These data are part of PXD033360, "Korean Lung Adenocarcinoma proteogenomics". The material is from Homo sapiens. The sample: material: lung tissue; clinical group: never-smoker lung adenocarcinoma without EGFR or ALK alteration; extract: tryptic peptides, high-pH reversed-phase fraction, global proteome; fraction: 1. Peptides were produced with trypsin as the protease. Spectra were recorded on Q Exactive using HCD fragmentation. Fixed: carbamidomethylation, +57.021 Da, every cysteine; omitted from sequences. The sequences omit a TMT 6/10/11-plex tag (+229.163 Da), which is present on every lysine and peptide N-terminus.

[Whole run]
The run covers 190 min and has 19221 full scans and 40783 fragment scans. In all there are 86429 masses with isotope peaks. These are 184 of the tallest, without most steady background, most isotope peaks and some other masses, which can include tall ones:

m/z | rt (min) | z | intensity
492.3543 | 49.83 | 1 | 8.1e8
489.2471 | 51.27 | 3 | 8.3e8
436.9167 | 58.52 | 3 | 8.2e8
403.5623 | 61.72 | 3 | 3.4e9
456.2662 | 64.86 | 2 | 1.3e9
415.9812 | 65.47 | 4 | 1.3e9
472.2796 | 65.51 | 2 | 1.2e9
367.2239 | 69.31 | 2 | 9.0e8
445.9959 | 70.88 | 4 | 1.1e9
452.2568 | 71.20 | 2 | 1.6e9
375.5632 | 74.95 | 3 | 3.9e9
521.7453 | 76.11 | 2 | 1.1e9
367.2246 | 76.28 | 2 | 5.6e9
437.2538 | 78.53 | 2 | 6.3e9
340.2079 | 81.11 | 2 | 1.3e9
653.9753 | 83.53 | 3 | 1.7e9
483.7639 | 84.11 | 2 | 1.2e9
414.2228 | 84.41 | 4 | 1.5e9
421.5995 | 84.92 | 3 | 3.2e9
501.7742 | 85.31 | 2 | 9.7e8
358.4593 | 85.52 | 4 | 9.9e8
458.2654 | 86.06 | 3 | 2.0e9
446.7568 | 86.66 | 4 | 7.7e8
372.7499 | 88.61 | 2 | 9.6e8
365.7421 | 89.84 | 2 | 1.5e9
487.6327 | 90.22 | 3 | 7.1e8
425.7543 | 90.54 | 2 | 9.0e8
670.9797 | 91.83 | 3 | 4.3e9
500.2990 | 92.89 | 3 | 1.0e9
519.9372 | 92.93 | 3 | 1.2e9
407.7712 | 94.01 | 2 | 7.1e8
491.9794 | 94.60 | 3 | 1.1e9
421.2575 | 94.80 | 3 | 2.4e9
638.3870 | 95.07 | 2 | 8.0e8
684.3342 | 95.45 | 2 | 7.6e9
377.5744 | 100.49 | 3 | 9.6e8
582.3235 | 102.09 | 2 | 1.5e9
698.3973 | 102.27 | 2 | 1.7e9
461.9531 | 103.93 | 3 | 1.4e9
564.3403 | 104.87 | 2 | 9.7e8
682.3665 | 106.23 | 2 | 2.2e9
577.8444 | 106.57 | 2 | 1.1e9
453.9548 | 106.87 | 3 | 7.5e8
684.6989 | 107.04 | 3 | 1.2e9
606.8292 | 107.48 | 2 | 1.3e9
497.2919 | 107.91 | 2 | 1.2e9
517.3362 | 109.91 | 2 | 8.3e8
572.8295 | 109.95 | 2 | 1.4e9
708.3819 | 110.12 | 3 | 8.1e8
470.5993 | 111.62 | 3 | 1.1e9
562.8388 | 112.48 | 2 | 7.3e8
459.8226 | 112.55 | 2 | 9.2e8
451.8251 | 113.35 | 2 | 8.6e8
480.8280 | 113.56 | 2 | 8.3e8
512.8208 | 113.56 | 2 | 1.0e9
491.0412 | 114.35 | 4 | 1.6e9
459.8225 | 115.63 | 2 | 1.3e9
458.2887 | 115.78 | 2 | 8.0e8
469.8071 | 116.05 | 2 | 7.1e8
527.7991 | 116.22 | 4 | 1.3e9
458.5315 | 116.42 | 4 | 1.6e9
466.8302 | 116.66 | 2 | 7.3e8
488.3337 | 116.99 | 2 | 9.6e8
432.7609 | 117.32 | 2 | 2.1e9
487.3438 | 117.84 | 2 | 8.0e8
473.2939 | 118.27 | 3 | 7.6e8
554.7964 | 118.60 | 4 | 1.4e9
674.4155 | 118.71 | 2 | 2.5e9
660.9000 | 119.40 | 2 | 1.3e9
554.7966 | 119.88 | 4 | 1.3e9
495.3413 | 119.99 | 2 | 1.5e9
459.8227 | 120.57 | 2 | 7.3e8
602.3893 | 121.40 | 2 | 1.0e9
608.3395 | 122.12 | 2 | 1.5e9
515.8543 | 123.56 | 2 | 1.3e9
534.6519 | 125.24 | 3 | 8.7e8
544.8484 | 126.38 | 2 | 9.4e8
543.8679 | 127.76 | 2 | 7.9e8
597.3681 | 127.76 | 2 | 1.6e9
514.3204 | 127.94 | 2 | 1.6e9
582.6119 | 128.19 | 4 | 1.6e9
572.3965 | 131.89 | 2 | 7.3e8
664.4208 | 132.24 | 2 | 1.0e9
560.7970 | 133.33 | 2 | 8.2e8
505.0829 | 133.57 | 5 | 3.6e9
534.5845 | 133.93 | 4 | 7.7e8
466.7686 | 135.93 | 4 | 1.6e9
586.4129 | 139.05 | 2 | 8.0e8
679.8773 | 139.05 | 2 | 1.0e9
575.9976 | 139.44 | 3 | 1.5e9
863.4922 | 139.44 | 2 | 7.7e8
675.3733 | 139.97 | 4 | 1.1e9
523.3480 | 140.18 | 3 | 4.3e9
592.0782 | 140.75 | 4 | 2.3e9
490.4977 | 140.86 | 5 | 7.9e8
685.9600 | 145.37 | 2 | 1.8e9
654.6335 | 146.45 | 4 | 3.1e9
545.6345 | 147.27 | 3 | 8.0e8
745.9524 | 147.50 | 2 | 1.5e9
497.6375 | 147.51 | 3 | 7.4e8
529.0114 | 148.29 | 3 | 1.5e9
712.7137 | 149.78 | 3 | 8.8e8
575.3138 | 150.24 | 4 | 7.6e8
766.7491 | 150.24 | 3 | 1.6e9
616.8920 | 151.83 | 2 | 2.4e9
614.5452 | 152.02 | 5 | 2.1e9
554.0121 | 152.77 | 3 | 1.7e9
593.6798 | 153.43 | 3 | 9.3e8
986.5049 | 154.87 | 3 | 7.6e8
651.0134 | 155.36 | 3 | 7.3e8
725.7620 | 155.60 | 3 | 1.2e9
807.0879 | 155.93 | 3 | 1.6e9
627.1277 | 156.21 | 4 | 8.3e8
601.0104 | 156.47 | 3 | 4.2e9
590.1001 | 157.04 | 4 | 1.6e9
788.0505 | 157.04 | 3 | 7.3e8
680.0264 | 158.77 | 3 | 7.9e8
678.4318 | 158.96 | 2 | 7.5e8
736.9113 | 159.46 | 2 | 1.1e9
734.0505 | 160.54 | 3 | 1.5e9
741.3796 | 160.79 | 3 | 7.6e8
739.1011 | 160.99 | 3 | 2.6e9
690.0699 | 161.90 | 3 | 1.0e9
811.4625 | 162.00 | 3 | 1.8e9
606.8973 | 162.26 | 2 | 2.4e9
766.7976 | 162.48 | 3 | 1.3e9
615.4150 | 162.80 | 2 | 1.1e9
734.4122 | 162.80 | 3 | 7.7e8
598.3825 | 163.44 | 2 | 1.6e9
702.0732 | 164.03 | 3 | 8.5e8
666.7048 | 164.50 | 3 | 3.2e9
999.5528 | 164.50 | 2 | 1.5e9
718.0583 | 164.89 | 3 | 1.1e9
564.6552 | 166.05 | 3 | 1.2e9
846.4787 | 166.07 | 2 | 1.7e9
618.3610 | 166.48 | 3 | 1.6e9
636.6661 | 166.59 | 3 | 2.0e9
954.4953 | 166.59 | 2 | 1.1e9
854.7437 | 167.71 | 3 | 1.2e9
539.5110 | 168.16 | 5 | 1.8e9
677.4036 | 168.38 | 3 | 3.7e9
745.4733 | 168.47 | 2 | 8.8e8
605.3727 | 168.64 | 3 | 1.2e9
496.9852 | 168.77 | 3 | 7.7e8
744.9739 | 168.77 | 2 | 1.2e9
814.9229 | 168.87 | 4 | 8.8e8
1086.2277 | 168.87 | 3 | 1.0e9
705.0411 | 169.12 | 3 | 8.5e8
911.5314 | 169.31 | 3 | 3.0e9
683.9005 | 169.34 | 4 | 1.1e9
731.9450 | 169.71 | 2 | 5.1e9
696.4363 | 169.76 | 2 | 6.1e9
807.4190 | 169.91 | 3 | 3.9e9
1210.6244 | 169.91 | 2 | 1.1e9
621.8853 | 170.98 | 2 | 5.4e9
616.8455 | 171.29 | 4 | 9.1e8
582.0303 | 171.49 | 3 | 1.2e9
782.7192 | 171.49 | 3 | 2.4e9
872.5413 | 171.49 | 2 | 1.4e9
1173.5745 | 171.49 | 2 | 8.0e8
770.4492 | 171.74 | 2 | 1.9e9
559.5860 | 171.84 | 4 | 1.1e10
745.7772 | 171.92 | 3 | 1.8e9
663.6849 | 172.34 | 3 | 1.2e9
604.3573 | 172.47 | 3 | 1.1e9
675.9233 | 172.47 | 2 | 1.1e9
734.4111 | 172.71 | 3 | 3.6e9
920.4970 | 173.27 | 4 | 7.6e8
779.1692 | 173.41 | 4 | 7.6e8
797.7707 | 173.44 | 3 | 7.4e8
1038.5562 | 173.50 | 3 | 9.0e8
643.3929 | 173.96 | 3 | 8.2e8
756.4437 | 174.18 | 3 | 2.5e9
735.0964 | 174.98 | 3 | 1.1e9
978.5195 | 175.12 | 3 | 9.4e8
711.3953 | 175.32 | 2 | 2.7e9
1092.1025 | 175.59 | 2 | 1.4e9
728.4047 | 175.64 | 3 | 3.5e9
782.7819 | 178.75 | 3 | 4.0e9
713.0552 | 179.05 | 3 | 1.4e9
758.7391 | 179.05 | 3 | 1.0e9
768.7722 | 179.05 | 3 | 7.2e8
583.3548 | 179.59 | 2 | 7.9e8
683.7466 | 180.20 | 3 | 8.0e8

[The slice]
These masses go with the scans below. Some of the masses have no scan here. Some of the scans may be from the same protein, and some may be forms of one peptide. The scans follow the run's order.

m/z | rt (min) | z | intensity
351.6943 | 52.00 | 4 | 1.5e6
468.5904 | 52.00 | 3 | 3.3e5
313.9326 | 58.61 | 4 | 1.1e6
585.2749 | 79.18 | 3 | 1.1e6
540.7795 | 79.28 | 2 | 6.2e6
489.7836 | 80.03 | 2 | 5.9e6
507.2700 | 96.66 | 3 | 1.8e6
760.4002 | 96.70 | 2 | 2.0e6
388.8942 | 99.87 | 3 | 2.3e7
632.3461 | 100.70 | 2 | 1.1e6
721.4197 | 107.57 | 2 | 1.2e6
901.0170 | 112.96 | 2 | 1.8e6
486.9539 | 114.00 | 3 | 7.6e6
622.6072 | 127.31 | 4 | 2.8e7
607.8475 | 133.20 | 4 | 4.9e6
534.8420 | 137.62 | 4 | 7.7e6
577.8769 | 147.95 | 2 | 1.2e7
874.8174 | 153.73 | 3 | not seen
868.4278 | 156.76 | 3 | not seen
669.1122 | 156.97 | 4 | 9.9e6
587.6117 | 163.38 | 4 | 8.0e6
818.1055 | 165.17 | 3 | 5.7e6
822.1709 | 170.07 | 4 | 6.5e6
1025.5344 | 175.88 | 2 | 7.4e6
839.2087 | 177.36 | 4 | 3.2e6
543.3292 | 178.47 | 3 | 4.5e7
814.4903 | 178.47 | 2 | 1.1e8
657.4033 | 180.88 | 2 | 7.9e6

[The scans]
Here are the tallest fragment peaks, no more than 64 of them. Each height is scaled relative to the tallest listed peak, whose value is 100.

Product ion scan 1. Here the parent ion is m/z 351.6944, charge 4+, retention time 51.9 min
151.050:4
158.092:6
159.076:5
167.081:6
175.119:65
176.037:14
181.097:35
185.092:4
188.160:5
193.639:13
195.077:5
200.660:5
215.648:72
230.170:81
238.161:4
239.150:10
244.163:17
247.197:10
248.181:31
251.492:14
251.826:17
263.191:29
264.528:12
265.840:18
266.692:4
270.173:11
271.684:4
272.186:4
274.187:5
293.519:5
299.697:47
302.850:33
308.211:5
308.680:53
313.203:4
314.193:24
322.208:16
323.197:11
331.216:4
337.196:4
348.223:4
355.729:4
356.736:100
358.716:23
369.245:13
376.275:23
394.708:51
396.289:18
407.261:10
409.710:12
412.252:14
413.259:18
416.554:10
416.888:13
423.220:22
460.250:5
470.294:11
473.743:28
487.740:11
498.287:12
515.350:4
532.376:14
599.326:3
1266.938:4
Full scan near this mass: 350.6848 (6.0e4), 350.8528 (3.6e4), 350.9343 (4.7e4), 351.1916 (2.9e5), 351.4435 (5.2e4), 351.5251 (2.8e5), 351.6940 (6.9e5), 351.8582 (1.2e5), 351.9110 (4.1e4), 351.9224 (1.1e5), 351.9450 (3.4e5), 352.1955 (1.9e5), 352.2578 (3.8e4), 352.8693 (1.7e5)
Rank 1: REASDGEVRR
Confidence in the match: 99%
Assigned peaks: 230.170 tag ion; 215.648 y3 2+; 175.119 y1; 308.680 y5 2+; 394.708 b5 2+; 314.193 y2-NH3; 423.220 b6 2+; 413.259 y3-NH3; 193.639 b1 2+; 498.287 b2-NH3; 409.710 y7 2+; 487.740 b7 2+; 158.092 y1-NH3; 337.196 b4 2+; 331.216 y2; 599.326 y5-NH3

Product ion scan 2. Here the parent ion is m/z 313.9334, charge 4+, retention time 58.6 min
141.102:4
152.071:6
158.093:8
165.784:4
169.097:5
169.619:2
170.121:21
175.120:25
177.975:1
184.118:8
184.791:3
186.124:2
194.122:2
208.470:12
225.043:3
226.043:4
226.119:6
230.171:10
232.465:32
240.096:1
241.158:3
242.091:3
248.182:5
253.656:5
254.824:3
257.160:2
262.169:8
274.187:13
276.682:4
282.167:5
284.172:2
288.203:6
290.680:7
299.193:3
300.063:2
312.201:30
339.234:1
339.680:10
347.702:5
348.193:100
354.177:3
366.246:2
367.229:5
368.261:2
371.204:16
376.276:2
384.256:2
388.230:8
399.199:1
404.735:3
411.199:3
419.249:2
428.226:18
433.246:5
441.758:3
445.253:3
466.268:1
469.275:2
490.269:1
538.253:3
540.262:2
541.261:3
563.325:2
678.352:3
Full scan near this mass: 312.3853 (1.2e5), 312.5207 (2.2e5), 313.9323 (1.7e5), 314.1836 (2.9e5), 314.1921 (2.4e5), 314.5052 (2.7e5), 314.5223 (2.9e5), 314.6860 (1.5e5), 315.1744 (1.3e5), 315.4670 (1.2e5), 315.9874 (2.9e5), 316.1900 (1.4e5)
Rank 1: HRGDLGNVR
Confidence in the match: 99%
Assigned peaks: 348.193 b4 2+; 232.465 b4 3+; 175.120 y1; 428.226 y4-NH3; 371.204 y3-NH3; 274.187 y2; 230.171 tag ion; 339.680 b4-NH3 2+; 388.230 y3; 184.118 b1 2+; 262.169 b2 2+; 158.093 y1-NH3; 290.680 b3 2+; 282.167 b3-NH3 2+; 433.246 b6 2+; 169.097 y6 4+; 367.229 b1; 253.656 b2-NH3 2+; 404.735 b5 2+; 445.253 y4; 678.352 b4-NH3; 194.122 b3 3+; 257.160 y2-NH3; 563.325 b3-NH3; 339.234 a1; 490.269 b7 2+

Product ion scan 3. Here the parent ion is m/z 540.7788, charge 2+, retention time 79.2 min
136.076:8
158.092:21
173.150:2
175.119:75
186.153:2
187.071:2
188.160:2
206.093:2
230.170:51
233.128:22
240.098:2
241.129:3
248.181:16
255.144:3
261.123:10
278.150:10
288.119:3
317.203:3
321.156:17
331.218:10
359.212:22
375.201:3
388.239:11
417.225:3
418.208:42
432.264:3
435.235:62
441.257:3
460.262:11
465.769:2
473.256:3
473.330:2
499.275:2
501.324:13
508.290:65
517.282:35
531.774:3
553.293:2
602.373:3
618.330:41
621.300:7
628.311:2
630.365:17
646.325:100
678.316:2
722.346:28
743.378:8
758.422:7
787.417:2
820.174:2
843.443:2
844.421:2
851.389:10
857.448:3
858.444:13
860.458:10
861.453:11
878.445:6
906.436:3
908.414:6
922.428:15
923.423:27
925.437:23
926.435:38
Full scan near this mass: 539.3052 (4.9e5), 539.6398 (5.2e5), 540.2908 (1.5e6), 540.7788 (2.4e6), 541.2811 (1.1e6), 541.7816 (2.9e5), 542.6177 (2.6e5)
Rank 1: ETGEPYR
Confidence in the match: 99%
Assigned peaks: 646.325 b4; 175.119 y1; 435.235 y3; 230.170 tag ion; 418.208 y3-NH3; 618.330 a4; 517.282 b3; 722.346 y6; 233.128 internal PY-CO; 359.212 b1; 158.092 y1-NH3; 321.156 y2-NH3; 460.262 b2; 261.123 internal PY; 331.218 a1; 136.076 immonium Y; 743.378 b5; 621.300 y5; 878.445 a6; 288.119 internal TGE; 417.225 y3-H2O; 906.436 b6; 432.264 a2; 531.774 parent-H2O 2+; 499.275 b3-H2O; 628.311 b4-H2O; 187.071 internal GE

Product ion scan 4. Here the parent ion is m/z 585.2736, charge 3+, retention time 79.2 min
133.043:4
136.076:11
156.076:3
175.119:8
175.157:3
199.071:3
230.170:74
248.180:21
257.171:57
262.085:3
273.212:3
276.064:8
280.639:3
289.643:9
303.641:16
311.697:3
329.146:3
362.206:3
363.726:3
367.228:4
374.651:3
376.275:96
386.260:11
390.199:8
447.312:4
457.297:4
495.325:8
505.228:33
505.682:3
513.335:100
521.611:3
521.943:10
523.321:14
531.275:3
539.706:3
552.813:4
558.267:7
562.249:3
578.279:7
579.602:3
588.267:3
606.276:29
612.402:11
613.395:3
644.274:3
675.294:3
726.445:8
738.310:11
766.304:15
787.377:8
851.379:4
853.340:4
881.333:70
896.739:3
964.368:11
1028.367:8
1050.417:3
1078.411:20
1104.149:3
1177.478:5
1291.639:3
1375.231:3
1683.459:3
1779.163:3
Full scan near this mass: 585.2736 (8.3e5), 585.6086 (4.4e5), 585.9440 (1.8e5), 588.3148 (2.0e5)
Rank 1: CDTCDM[+15.9949]NVHK
Confidence in the match: 99%
Assigned peaks: 513.335 y2; 376.275 y1; 230.170 tag ion; 881.333 b5; 257.171 y2 2+; 505.228 b2; 606.276 b3; 1078.411 b7-CH4SO; 766.304 b4; 612.402 y3; 738.310 a4; 964.368 b6-CH4SO; 495.325 y2-H2O; 726.445 y4; 390.199 b1; 276.064 internal CD; 1028.367 b6; 578.279 a3; 1177.478 b8-CH4SO; 133.043 immonium C(cam); 853.340 a5; 363.726 y4 2+; 262.085 internal TC; 579.602 parent-NH3 3+; 588.267 b3-H2O; 362.206 a1

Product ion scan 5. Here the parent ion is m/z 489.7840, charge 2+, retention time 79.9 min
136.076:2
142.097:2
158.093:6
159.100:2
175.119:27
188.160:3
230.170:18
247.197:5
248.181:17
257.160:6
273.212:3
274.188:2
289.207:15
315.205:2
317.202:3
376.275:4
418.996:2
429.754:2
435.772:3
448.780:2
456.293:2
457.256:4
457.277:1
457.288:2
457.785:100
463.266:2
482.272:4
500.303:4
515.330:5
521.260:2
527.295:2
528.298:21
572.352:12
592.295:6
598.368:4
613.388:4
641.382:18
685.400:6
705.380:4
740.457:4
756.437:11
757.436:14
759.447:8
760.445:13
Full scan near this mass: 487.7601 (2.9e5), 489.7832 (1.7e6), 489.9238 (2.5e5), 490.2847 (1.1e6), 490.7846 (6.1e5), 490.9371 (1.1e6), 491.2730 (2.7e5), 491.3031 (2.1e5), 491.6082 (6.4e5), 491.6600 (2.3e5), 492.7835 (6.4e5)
Rank 1: SM[+15.9949]GAIVR
Confidence in the match: 99%
Assigned peaks: 457.785 parent-CH4SO 2+; 175.119 y1; 528.298 b4-CH4SO; 230.170 tag ion; 641.382 b5-CH4SO; 289.207 a1; 158.093 y1-NH3; 257.160 y2-NH3; 592.295 b4; 515.330 y5; 598.368 y6-CH4SO; 705.380 b5; 317.202 b1; 521.260 b3; 274.188 y2

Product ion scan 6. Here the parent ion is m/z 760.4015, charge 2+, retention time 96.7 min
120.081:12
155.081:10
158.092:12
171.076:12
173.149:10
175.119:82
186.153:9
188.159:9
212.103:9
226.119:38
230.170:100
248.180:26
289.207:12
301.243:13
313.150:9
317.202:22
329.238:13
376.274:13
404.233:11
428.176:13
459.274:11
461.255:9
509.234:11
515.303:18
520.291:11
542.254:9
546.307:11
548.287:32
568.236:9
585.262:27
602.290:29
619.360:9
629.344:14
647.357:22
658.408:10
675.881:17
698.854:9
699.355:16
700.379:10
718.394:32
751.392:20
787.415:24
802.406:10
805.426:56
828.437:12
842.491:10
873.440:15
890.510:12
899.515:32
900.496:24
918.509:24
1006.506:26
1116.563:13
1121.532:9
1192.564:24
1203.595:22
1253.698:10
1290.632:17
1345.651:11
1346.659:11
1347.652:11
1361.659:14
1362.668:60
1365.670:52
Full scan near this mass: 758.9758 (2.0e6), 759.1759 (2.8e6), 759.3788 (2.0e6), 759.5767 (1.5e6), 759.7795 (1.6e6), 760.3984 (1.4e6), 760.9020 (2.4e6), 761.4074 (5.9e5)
Rank 1: SSGSVASLPQSDR
Confidence in the match: 99%
Assigned peaks: 230.170 tag ion; 175.119 y1; 805.426 b7; 226.119 internal PQ; 548.287 b4; 718.394 b6; 602.290 y5; 585.262 y5-NH3; 787.415 b7-H2O; 900.496 b8-H2O; 918.509 b8; 317.202 b1; 1203.595 y12; 647.357 b5; 751.392 parent-H2O 2+; 873.440 y8; 629.344 b5-H2O; 1116.563 y11; 428.176 internal PQSD; 289.207 a1; 890.510 a8; 158.092 y1-NH3; 404.233 b2; 520.291 a4; 802.406 y7; 700.379 b6-H2O; 313.150 internal PQS; 619.360 a5; 461.255 b3

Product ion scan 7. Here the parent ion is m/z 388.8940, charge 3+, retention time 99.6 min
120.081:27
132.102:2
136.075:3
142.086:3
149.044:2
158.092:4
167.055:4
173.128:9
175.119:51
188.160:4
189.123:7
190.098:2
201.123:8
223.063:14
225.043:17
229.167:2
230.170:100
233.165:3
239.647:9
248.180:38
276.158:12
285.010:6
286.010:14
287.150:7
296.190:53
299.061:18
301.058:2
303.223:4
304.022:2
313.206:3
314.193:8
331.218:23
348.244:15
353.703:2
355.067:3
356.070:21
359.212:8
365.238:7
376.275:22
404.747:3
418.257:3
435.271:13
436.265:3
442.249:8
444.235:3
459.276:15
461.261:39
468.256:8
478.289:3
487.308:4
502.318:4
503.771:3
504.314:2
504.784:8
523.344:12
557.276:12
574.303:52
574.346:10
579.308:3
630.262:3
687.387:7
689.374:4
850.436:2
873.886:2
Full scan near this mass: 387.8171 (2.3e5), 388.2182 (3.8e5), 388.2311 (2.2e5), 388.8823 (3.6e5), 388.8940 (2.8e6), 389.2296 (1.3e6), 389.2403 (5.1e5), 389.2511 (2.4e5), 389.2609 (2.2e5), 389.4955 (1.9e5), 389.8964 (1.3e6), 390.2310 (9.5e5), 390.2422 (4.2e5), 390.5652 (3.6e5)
Rank 1: TQDLFRR
Confidence in the match: 98%
Assigned peaks: 230.170 tag ion; 296.190 y4 2+; 574.303 b3; 175.119 y1; 461.261 y3-NH3; 120.081 immonium F; 331.218 b1; 459.276 b2; 557.276 b3-NH3; 574.346 y4-NH3; 239.647 y3 2+; 314.193 y2-NH3; 442.249 b2-NH3; 687.387 b4; 303.223 a1; 689.374 y5-NH3; 158.092 y1-NH3; 313.206 y2-H2O; 478.289 y3; 353.703 y5 2+

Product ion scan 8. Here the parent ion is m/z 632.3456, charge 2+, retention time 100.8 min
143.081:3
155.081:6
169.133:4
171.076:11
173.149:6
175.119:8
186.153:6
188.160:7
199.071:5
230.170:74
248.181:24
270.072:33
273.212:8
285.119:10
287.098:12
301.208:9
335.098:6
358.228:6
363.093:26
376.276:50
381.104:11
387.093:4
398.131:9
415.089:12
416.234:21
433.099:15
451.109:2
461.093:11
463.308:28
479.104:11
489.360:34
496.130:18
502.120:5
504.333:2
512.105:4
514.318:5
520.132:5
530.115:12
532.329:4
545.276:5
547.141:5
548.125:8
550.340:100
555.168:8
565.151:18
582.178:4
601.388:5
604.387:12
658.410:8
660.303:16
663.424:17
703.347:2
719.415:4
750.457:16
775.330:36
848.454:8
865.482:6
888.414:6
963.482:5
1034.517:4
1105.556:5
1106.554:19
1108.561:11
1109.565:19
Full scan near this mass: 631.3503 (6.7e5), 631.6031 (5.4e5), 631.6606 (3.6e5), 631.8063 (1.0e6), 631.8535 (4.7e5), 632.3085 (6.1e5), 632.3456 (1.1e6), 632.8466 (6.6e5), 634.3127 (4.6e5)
Rank 1: ADEDDIK
Confidence in the match: 99%
Assigned peaks: 230.170 tag ion; 376.276 y1; 775.330 b5; 489.360 y2; 416.234 b2; 660.303 b4; 604.387 y3; 301.208 b1; 273.212 a1; 848.454 y5; 888.414 b6; 963.482 y6; 545.276 b3; 719.415 y4

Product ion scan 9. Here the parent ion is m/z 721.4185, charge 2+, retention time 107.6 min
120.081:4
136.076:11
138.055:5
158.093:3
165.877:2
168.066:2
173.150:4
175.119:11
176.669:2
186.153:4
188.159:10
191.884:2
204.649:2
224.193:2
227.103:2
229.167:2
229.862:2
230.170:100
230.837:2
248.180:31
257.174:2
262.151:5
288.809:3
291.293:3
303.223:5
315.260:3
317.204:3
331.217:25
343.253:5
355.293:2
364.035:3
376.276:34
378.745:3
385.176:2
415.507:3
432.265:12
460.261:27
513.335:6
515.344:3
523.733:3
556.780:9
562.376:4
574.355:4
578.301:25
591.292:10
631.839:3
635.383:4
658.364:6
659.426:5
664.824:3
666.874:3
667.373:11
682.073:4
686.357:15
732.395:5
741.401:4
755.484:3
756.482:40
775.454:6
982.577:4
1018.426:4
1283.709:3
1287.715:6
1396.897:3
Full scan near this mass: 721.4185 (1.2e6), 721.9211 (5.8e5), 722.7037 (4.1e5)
Rank 1: TEPEPPSVK
Confidence in the match: 80%
Assigned peaks: 230.170 tag ion; 756.482 y5; 376.276 y1; 460.261 b2; 331.217 b1; 686.357 b4; 432.265 a2; 658.364 a4; 303.223 a1; 659.426 y4; 982.577 y7; 562.376 y3; 378.745 y5 2+

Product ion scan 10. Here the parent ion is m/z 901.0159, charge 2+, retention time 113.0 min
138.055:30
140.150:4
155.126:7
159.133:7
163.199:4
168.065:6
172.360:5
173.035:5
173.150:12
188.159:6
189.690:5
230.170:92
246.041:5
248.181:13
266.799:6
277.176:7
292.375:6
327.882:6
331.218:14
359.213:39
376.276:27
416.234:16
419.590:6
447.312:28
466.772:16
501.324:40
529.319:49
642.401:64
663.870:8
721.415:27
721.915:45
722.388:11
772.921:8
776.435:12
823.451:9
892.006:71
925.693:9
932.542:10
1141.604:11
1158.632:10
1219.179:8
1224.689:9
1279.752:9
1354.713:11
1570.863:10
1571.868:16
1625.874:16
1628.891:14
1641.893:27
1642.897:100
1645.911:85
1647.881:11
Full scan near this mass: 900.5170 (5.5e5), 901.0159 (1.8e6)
Rank 1: EGILPERAEEAK isolated at M+1
Confidence in the match: 99%
Assigned peaks: 230.170 tag ion; 892.006 parent-NH3 2+; 642.401 b4; 529.319 b3; 721.915 y11 2+ M+1; 501.324 a3; 359.213 b1; 447.312 y2; 376.276 y1; 721.415 y11 2+; 416.234 b2; 466.772 y6 2+; 331.218 a1; 776.435 y5; 1141.604 y8-NH3; 1158.632 y8; 932.542 y6; 1224.689 b9

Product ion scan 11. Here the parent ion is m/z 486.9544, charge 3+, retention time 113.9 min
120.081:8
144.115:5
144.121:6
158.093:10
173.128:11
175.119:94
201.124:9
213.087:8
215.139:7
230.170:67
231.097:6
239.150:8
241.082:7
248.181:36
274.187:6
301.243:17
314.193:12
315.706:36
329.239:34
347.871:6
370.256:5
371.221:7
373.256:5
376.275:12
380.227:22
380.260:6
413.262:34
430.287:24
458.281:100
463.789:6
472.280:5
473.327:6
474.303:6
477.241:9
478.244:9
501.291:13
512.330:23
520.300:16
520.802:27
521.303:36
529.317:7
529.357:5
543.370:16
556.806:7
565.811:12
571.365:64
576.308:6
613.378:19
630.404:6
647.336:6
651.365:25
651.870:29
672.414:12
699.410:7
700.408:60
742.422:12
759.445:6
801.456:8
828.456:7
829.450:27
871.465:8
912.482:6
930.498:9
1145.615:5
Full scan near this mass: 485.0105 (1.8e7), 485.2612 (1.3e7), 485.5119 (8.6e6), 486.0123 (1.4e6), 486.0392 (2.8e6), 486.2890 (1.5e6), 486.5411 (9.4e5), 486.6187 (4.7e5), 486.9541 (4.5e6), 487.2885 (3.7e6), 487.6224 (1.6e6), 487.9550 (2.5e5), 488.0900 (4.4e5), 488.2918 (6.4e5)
Rank 1: VELEETVVRR
Confidence in the match: 99%
Assigned peaks: 458.281 b2; 175.119 y1; 230.170 tag ion; 571.365 b3; 700.408 b4; 315.706 y5 2+; 413.262 y3-NH3; 329.239 b1; 829.450 b5; 430.287 y3; 512.330 y4-NH3; 380.227 y6 2+; 613.378 y5-NH3; 301.243 a1; 543.370 a3; 501.291 y8 2+; 742.422 y6-NH3; 565.811 y9 2+; 672.414 a4; 314.193 y2-NH3; 173.128 internal TV-CO; 158.093 y1-NH3; 201.124 internal TV; 930.498 b6; 801.456 a5; 871.465 y7-NH3; 213.087 internal ET-H2O; 556.806 y9-H2O 2+; 371.221 y6-H2O 2+; 912.482 b6-H2O; 231.097 internal ET; 759.445 y6; 630.404 y5; 529.357 y4

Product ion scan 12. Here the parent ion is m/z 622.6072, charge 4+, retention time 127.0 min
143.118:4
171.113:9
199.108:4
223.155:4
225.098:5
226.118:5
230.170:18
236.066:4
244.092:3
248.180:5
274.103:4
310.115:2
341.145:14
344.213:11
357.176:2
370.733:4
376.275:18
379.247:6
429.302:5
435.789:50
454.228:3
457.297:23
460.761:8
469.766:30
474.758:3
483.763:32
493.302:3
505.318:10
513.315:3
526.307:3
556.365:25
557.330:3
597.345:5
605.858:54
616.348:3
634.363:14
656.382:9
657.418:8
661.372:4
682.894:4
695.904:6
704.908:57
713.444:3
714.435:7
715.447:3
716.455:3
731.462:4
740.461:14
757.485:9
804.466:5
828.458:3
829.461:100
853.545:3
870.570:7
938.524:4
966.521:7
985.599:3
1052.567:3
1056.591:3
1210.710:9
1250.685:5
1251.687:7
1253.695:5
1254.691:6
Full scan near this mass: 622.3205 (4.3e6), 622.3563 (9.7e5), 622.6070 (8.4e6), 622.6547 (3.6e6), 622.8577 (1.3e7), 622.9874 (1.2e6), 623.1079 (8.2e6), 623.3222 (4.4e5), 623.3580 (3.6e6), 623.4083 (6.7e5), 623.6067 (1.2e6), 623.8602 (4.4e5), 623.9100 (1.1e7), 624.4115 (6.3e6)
Rank 1: NLVTGDHIPTPQDLPQRK
Confidence in the match: 99%
Assigned peaks: 829.461 b6; 704.908 y10 2+; 605.858 y8 2+; 435.789 y5 2+; 483.763 b7 2+; 556.365 b3; 457.297 b2; 230.170 tag ion; 376.275 y1; 341.145 internal PQD; 740.461 y4-NH3; 344.213 b1; 757.485 y4; 656.382 y9 2+; 171.113 internal PT-CO; 1210.710 y8; 657.418 b4; 966.521 b7; 870.570 y5; 714.435 b5; 379.247 y4 2+; 695.904 y10-H2O 2+; 429.302 a2; 597.345 y8-NH3 2+; 226.118 internal PQ; 199.108 internal PT; 370.733 y4-NH3 2+; 938.524 a7; 274.103 internal TGD; 244.092 internal QD; 474.758 b7-H2O 2+; 493.302 y6 2+; 454.228 internal PQDL; 557.330 y7 2+; 985.599 y6; 853.545 y5-NH3; 357.176 internal QDL; 310.115 internal GDH

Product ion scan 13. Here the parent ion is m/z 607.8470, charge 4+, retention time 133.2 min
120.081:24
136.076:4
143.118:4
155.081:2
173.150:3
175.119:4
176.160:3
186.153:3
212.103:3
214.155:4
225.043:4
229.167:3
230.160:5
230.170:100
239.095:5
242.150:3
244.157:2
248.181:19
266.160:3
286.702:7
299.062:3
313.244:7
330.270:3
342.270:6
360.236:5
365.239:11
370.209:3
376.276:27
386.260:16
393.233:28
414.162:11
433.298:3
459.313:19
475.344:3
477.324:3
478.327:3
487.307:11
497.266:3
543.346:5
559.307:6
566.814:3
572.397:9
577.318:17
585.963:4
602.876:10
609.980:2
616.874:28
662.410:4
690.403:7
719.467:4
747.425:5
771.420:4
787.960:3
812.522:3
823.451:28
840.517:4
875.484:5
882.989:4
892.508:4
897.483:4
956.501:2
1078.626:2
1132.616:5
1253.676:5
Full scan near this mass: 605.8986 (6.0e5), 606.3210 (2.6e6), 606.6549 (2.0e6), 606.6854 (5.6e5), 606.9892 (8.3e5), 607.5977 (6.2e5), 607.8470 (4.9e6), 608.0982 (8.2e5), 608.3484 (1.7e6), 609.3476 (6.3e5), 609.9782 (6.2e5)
Rank 1: YPSLGQKPGGSDFLM[+15.9949]K
Confidence in the match: 90%
Assigned peaks: 230.170 tag ion; 823.451 b12 2+; 393.233 b1; 616.874 b7 2+; 376.276 y1; 120.081 immonium F; 459.313 y2-CH4SO; 577.318 b3; 414.162 internal PGGSD; 365.239 a1; 572.397 y3-CH4SO; 690.403 b4; 559.307 b3-H2O; 543.346 internal GQK; 875.484 b6; 747.425 b5; 1132.616 y9-CH4SO; 840.517 internal PSLGQK; 719.467 y4-CH4SO; 136.076 immonium Y; 662.410 a4; 212.103 internal PGG

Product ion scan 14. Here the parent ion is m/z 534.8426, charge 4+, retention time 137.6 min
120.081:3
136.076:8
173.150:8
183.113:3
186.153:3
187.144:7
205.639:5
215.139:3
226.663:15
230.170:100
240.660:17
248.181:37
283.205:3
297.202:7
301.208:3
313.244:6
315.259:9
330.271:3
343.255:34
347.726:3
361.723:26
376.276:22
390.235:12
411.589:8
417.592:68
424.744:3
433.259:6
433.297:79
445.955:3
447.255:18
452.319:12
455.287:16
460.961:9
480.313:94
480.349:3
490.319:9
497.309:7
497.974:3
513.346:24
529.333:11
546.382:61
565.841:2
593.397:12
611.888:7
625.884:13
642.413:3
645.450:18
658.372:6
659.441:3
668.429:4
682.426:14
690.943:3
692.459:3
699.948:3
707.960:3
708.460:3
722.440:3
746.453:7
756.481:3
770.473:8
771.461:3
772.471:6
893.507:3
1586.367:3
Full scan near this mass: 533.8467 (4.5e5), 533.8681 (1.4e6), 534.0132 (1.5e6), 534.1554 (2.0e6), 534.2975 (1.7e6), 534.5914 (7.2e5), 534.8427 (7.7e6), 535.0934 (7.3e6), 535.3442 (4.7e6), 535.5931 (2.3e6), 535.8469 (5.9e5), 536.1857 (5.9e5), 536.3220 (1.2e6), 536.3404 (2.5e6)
Rank 1: LHLEGNKLQVLGK
Confidence in the match: 99%
Assigned peaks: 230.170 tag ion; 480.313 b2; 433.297 y2; 417.592 b7 3+; 546.382 y3; 343.255 b1; 361.723 b4 2+; 376.276 y1; 645.450 y4; 447.255 b6 2+; 240.660 b2 2+; 455.287 b8 3+; 682.426 b8 2+; 625.884 b7 2+; 452.319 a2; 390.235 b5 2+; 593.397 b3; 529.333 internal GNK; 315.259 a1; 297.202 b3 2+; 746.453 b9 2+; 658.372 internal EGNK; 642.413 internal GNKL; 722.440 b4; 893.507 b6; 756.481 y5-NH3; 708.460 y9 2+ M+1; 707.960 y9 2+; 497.974 b9 3+

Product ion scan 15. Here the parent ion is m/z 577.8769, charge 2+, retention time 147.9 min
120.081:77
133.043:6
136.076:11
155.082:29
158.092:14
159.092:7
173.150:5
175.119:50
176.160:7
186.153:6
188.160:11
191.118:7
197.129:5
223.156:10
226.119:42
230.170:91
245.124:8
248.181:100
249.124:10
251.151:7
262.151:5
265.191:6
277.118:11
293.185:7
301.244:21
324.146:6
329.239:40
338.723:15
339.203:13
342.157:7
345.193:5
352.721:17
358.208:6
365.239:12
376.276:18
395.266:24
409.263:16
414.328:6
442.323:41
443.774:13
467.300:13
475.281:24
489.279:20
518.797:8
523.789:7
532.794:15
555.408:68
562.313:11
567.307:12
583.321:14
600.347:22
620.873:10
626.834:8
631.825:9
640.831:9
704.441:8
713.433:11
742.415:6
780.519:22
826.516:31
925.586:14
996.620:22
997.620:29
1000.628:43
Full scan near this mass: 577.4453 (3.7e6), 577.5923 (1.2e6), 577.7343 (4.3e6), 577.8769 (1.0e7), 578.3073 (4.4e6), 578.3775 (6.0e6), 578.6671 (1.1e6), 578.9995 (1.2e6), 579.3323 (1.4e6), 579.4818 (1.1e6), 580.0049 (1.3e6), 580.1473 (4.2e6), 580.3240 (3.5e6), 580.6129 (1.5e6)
Rank 1: VILPQLSR
Confidence in the match: 99%
Assigned peaks: 230.170 tag ion; 555.408 b3; 175.119 y1; 442.323 b2; 329.239 b1; 826.516 y7; 600.347 y5; 780.519 b5; 301.244 a1; 583.321 y5-NH3; 158.092 y1-NH3; 339.203 internal LPQ; 713.433 y6; 245.124 y2-NH3; 414.328 a2; 358.208 y3-NH3; 262.151 y2

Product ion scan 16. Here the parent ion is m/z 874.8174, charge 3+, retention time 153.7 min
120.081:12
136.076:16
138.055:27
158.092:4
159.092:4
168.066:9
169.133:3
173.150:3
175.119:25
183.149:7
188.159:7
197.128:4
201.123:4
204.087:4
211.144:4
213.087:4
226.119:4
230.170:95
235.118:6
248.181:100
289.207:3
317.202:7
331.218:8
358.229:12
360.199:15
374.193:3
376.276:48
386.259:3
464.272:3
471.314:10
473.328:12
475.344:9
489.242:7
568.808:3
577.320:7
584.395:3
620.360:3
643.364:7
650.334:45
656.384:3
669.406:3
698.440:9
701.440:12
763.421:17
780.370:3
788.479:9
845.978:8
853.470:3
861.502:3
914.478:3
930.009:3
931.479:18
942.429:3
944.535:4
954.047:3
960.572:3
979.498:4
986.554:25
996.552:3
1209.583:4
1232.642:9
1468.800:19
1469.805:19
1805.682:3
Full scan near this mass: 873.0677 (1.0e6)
Rank 1: SFADLPHRPLLVDLTVEEGQR isolated at M+1
Confidence in the match: 99%
Assigned peaks: 230.170 tag ion; 650.334 b4; 175.119 y1; 986.554 y17 2+; 1469.805 y13 M+1; 1468.800 y13; 931.479 y8; 763.421 b5; 360.199 y3; 120.081 immonium F; 845.978 b13 2+; 489.242 y4; 317.202 b1; 577.320 b8 2+; 158.092 y1-NH3; 944.535 b15-NH3 2+; 930.009 y16 2+; 289.207 a1; 568.808 b8-NH3 2+; 464.272 b2

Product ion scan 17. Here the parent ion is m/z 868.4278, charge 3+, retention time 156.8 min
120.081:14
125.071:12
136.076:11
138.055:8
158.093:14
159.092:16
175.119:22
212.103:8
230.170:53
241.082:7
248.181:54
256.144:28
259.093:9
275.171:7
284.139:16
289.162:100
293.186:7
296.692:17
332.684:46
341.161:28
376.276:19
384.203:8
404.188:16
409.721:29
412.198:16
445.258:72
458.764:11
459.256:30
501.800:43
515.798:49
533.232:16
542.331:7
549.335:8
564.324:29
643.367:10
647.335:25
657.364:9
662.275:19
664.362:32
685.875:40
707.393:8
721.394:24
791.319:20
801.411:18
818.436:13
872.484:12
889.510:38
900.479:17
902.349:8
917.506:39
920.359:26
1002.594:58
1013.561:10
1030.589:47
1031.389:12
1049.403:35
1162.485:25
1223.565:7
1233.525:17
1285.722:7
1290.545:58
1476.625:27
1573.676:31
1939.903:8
Rank 1: YRDPGVLPWGALEEEEEDGGR
Confidence in the match: 99%
Assigned peaks: 289.162 y3; 1290.545 y12; 1002.594 a7; 230.170 tag ion; 515.798 b7 2+; 1030.589 b7; 332.684 b3 2+; 685.875 b10 2+; 917.506 b6; 889.510 a6; 1049.403 y9; 664.362 b3; 1573.676 y14; 459.256 b6 2+; 409.721 b5 2+; 564.324 b8 2+; 256.144 internal PW-CO; 341.161 internal PWG; 1476.625 y13; 920.359 y8; 1162.485 y10; 647.335 b3-NH3; 721.394 b11 2+; 175.119 y1; 791.319 y7; 662.275 y6; 801.411 b5-NH3; 1233.525 y11; 900.479 b6-NH3; 159.092 immonium W; 533.232 y5; 412.198 internal PWGA; 284.139 internal PW; 404.188 y4; 158.093 y1-NH3; 818.436 b5; 1031.389 y9-H2O; 136.076 immonium Y; 1013.561 b7-NH3; 259.093 internal EE; 657.364 b9 2+; 1939.903 y18; 902.349 y8-H2O; 549.335 b2; 275.171 b2 2+; 241.082 internal EE-H2O

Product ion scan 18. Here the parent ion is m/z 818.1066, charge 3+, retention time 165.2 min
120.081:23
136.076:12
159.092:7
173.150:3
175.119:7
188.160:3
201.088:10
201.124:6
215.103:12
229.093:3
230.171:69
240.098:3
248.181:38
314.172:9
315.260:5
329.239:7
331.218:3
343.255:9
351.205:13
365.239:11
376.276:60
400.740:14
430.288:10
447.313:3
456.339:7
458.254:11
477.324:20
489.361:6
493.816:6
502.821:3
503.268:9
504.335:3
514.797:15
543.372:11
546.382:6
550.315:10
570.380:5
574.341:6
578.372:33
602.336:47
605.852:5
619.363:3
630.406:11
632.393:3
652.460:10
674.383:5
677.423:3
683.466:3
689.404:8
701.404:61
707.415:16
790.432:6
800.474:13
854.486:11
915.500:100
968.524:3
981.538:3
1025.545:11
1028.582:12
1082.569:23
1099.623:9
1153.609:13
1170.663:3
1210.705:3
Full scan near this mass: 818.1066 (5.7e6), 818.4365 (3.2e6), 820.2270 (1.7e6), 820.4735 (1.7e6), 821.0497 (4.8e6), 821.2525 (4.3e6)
Rank 1: EGSVVVDLAAEAGGNFETTK
Confidence in the match: 99%
Assigned peaks: 915.500 b7; 230.171 tag ion; 701.404 b5; 376.276 y1; 602.336 b4; 578.372 y3; 120.081 immonium F; 1082.569 y8; 477.324 y2; 707.415 y4; 1153.609 y9; 800.474 b6; 1028.582 b8; 215.103 internal VD; 854.486 y5; 1025.545 y7; 201.088 internal AE; 314.172 internal VVD; 1099.623 b9; 503.268 b3; 689.404 y4-H2O; 574.341 a4; 1170.663 b10; 968.524 y6; 229.093 internal GGN; 331.218 a1

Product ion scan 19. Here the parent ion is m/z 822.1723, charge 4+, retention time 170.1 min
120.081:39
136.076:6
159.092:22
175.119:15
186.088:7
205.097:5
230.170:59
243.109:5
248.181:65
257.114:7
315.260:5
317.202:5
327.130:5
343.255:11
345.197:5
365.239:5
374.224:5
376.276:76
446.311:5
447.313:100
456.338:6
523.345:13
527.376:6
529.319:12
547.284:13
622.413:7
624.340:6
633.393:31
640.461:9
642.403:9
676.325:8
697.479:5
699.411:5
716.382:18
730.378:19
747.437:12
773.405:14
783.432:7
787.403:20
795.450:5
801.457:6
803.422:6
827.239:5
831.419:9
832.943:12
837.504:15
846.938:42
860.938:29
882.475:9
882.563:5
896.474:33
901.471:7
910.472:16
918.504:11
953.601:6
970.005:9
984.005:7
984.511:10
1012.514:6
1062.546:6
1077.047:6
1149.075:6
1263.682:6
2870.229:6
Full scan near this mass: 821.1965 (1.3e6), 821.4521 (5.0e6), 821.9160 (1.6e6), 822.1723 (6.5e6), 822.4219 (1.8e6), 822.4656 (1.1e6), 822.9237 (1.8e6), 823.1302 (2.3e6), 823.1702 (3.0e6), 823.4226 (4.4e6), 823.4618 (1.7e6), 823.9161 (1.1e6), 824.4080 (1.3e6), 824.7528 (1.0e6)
Rank 1: SGPFGQLFRPDNFIFGQ[+0.9840]TGAGNNWAK
Confidence in the match: 70%
Other contenders: SGPFGQLFRPDNFIFGQTGAGNNWAK isolated at M+1, probability 10%
Deamidation and a 13C precursor both add about 1 Da.
Assigned peaks for the leading candidate: 447.313 y2; 376.276 y1; 230.170 tag ion; 846.938 b13 2+; 120.081 immonium F; 633.393 y3; 159.092 immonium W; 716.382 b11 2+; 773.405 b12 2+; 747.437 y4; 918.504 y6; 186.088 internal GQ; 901.471 y6-NH3; 1149.075 b19 2+; 803.422 b6; 327.130 internal PDN; 374.224 b2; 317.202 b1; 243.109 internal AGN; 205.097 internal FG

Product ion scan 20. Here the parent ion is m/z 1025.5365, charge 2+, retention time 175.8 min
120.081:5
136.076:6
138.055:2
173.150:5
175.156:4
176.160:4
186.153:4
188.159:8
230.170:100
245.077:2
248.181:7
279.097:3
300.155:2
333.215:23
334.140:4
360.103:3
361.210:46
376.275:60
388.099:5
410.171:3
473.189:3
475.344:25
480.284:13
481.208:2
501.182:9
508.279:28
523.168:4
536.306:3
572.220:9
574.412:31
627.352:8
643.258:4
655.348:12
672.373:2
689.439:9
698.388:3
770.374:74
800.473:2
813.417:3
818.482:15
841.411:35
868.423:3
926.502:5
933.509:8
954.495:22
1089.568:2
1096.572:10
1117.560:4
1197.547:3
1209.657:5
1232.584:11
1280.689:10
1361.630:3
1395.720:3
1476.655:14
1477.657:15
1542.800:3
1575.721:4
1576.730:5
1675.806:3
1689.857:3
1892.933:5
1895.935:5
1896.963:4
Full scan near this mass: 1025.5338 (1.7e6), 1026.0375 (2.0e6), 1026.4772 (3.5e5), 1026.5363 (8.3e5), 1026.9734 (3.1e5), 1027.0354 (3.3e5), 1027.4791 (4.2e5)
Rank 1: MFFDALYDEDVVK
Confidence in the match: 99%
Assigned peaks: 230.170 tag ion; 770.374 b4; 376.275 y1; 361.210 b1; 841.411 b5; 574.412 y3; 508.279 b2; 475.344 y2; 333.215 a1; 954.495 b6; 1477.657 b10 M+1; 818.482 y5; 1476.655 b10; 480.284 a2; 655.348 b3; 1232.584 b8; 1096.572 y7; 1280.689 y9; 689.439 y4; 933.509 y6; 627.352 a3; 136.076 immonium Y; 1209.657 y8; 926.502 a6; 1576.730 b11 M+1; 120.081 immonium F; 1575.721 b11; 1117.560 b7; 334.140 internal FDA; 523.168 internal YDED; 1542.800 y11; 410.171 internal FFD; 360.103 internal DED; 1395.720 y10; 813.417 a5; 1361.630 b9; 1689.857 y12; 279.097 internal YD; 1089.568 a7; 300.155 internal DAL; 800.473 y5-H2O; 481.208 internal FFDA; 245.077 internal DE

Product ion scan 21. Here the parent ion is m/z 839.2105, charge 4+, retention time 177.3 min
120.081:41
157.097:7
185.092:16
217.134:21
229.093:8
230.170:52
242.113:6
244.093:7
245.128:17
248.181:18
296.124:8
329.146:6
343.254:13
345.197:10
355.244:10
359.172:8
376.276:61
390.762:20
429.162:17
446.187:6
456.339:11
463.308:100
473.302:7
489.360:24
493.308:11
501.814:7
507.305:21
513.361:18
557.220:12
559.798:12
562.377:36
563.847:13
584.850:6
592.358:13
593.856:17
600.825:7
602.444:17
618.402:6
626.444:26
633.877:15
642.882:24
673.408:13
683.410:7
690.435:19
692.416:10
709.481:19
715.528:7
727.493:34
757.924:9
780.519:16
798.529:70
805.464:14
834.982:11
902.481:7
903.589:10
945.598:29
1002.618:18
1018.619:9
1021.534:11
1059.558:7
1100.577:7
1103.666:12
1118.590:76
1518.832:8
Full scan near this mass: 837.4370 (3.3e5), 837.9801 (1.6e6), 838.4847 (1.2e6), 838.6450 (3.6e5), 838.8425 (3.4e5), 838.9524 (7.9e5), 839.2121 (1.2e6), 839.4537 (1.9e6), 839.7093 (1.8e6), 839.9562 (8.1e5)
Rank 1: LLGLTAFGTTSSATVNNPFLPSEDQVSK isolated at M+1
Confidence in the match: 90%
Assigned peaks: 463.308 y2; 1118.590 y8; 798.529 b6; 376.276 y1; 230.170 tag ion; 120.081 immonium F; 562.377 y3; 727.493 b5; 945.598 b7; 626.444 b4; 217.134 internal PF-CO; 709.481 b5-H2O; 690.435 y4; 513.361 b3; 1002.618 b8; 245.128 internal PF; 429.162 internal PSED; 185.092 internal PS; 780.519 b6-H2O; 805.464 y5; 343.254 b1; 673.408 y4-NH3; 559.798 y8 2+; 557.220 internal PSEDQ; 1103.666 b9; 456.339 b2; 1021.534 y7; 229.093 internal NN; 359.172 internal NPF; 1100.577 y8-H2O; 244.093 internal DQ; 157.097 internal PS-CO

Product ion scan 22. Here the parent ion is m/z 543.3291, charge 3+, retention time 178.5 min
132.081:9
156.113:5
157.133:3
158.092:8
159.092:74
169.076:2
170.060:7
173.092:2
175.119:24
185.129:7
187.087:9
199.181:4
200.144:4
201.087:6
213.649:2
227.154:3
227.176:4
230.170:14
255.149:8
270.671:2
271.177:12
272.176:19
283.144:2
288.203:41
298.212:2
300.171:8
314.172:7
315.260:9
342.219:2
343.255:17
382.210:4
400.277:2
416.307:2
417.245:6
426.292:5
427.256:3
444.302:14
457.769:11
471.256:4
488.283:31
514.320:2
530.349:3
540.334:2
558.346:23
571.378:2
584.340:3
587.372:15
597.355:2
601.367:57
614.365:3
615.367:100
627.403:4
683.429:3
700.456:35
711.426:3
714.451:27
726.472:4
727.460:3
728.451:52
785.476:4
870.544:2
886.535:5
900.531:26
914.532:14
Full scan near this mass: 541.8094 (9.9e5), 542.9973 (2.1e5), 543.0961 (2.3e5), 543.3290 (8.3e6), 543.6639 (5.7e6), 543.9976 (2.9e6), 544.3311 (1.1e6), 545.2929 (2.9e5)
Rank 1: LTNGIWILAELR
Confidence in the match: 99%
Assigned peaks: 615.367 b4; 159.092 immonium W; 601.367 y5; 728.451 b5; 288.203 y2; 700.456 a5; 488.283 y4; 714.451 y6; 900.531 y7; 175.119 y1; 558.346 b3; 272.176 internal IW-CO; 343.255 b1; 587.372 a4; 230.170 tag ion; 914.532 b6; 444.302 b2; 271.177 y2-NH3; 315.260 a1; 158.092 y1-NH3; 300.171 internal IW; 314.172 internal LAE; 185.129 internal LA; 417.245 y3; 201.087 internal AE; 426.292 b2-H2O; 886.535 a6; 199.181 internal IL-CO; 227.176 internal IL; 471.256 y4-NH3; 584.340 y5-NH3; 530.349 a3; 427.256 internal ILAE; 157.133 internal LA-CO; 711.426 b5-NH3; 540.334 b3-H2O; 597.355 b4-H2O; 298.212 internal ILA; 416.307 a2; 173.092 internal AE-CO

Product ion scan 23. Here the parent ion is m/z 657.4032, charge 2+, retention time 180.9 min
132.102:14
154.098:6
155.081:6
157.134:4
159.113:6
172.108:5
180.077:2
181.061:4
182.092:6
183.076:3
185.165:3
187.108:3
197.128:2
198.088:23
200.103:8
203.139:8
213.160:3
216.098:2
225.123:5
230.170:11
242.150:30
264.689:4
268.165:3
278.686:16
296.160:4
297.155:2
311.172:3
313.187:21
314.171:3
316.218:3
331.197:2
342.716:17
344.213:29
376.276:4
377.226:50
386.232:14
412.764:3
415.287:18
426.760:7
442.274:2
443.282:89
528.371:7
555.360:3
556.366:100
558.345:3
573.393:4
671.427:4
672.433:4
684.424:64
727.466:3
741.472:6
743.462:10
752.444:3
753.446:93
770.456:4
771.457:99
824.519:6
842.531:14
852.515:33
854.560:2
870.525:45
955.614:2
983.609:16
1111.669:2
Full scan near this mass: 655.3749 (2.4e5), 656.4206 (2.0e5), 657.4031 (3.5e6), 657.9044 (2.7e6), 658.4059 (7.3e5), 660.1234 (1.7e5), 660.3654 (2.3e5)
Rank 1: NVIQSVLQAI
Confidence in the match: 99%
Assigned peaks: 556.366 b3; 771.457 b5; 753.446 b5-H2O; 443.282 b2; 684.424 b4; 870.525 b6; 852.515 b6-H2O; 242.150 internal IQ; 344.213 b1; 198.088 internal QS-H2O; 313.187 y3-H2O; 415.287 a2; 983.609 b7; 132.102 y1; 842.531 a6; 230.170 tag ion; 743.462 a5; 200.103 internal QA; 203.139 y2; 528.371 a3; 159.113 internal SV-CO; 172.108 internal QA-CO; 185.165 internal VI-CO; 187.108 internal SV; 314.171 y3-NH3; 316.218 a1; 213.160 internal VI; 955.614 a7; 1111.669 b8; 331.197 y3; 216.098 internal QS

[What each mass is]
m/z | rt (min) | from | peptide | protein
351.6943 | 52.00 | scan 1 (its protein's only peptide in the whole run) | REASDGEVRR | DNAJC9 (rests on one peptide)
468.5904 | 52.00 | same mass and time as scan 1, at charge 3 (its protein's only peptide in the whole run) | REASDGEVRR | DNAJC9 (rests on one peptide)
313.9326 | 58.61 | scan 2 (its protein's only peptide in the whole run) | HRGDLGNVR | CCS (rests on one peptide)
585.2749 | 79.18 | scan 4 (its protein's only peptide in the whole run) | CDTCDM[+15.9949]NVHK | PRKCA (rests on one peptide)
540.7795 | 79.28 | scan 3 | ETGEPYR | EIF4G1
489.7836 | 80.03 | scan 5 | SM[+15.9949]GAIVR | NNT
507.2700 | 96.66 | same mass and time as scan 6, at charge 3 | SSGSVASLPQSDR | CLASP2
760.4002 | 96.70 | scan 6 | SSGSVASLPQSDR | CLASP2
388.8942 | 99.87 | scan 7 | TQDLFRR | EIF4G1
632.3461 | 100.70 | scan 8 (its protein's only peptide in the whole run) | ADEDDIK | MIGA1 (rests on one peptide)
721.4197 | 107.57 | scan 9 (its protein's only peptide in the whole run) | TEPEPPSVK (uncertain) | POLD3, if the peptide is right (rests on one peptide)
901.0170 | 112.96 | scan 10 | EGILPERAEEAK isolated at M+1 | ENSA
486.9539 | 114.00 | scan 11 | VELEETVVRR | TMC4
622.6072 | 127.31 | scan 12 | NLVTGDHIPTPQDLPQRK | ENSA
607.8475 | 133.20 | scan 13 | YPSLGQKPGGSDFLM[+15.9949]K | ENSA
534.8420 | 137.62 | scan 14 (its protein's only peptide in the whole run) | LHLEGNKLQVLGK | LRG1 (rests on one peptide)
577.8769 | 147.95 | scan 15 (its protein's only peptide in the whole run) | VILPQLSR | CD37 (rests on one peptide)
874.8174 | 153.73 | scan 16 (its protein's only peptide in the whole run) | SFADLPHRPLLVDLTVEEGQR isolated at M+1 | MINK1 (rests on one peptide)
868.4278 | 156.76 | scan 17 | YRDPGVLPWGALEEEEEDGGR | TMC4
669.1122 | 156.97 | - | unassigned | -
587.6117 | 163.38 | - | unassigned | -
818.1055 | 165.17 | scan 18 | EGSVVVDLAAEAGGNFETTK | NNT
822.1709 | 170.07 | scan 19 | SGPFGQLFRPDNFIFGQ[+0.9840]TGAGNNWAK (uncertain) | TUBB6, if the peptide is right
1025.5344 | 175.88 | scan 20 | MFFDALYDEDVVK | EIF4G1
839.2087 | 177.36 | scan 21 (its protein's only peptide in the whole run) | LLGLTAFGTTSSATVNNPFLPSEDQVSK isolated at M+1 | BIRC6 (rests on one peptide)
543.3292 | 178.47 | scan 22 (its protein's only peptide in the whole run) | LTNGIWILAELR | AP2B1 (rests on one peptide)
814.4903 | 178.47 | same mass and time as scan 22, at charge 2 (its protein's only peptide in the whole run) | LTNGIWILAELR | AP2B1 (rests on one peptide)
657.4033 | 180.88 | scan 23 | NVIQSVLQAI | CYFIP1

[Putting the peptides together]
- Scans 3, 7 and 20: 3 peptides of Eukaryotic translation initiation factor 4 gamma 1 (EIF4G1, Q04637). These scans cover residues 306-312, 757-763 and 1544-1556 of its 1599 residues.
- Scans 5 and 18: 2 peptides of NAD(P) transhydrogenase, mitochondrial (NNT, Q13423). These scans cover residues 248-254 and 339-358 of its 1086 residues.
- Scans 10, 12 and 13: 3 peptides of Alpha-endosulfine (ENSA, O43768). These scans cover residues 25-36, 41-56 and 90-107 of its 121 residues.
- Scans 11 and 17: 2 peptides of Voltage-gated chloride channel TMC4 (TMC4, Q7Z404). These scans cover residues 51-71 and 322-331 of its 712 residues.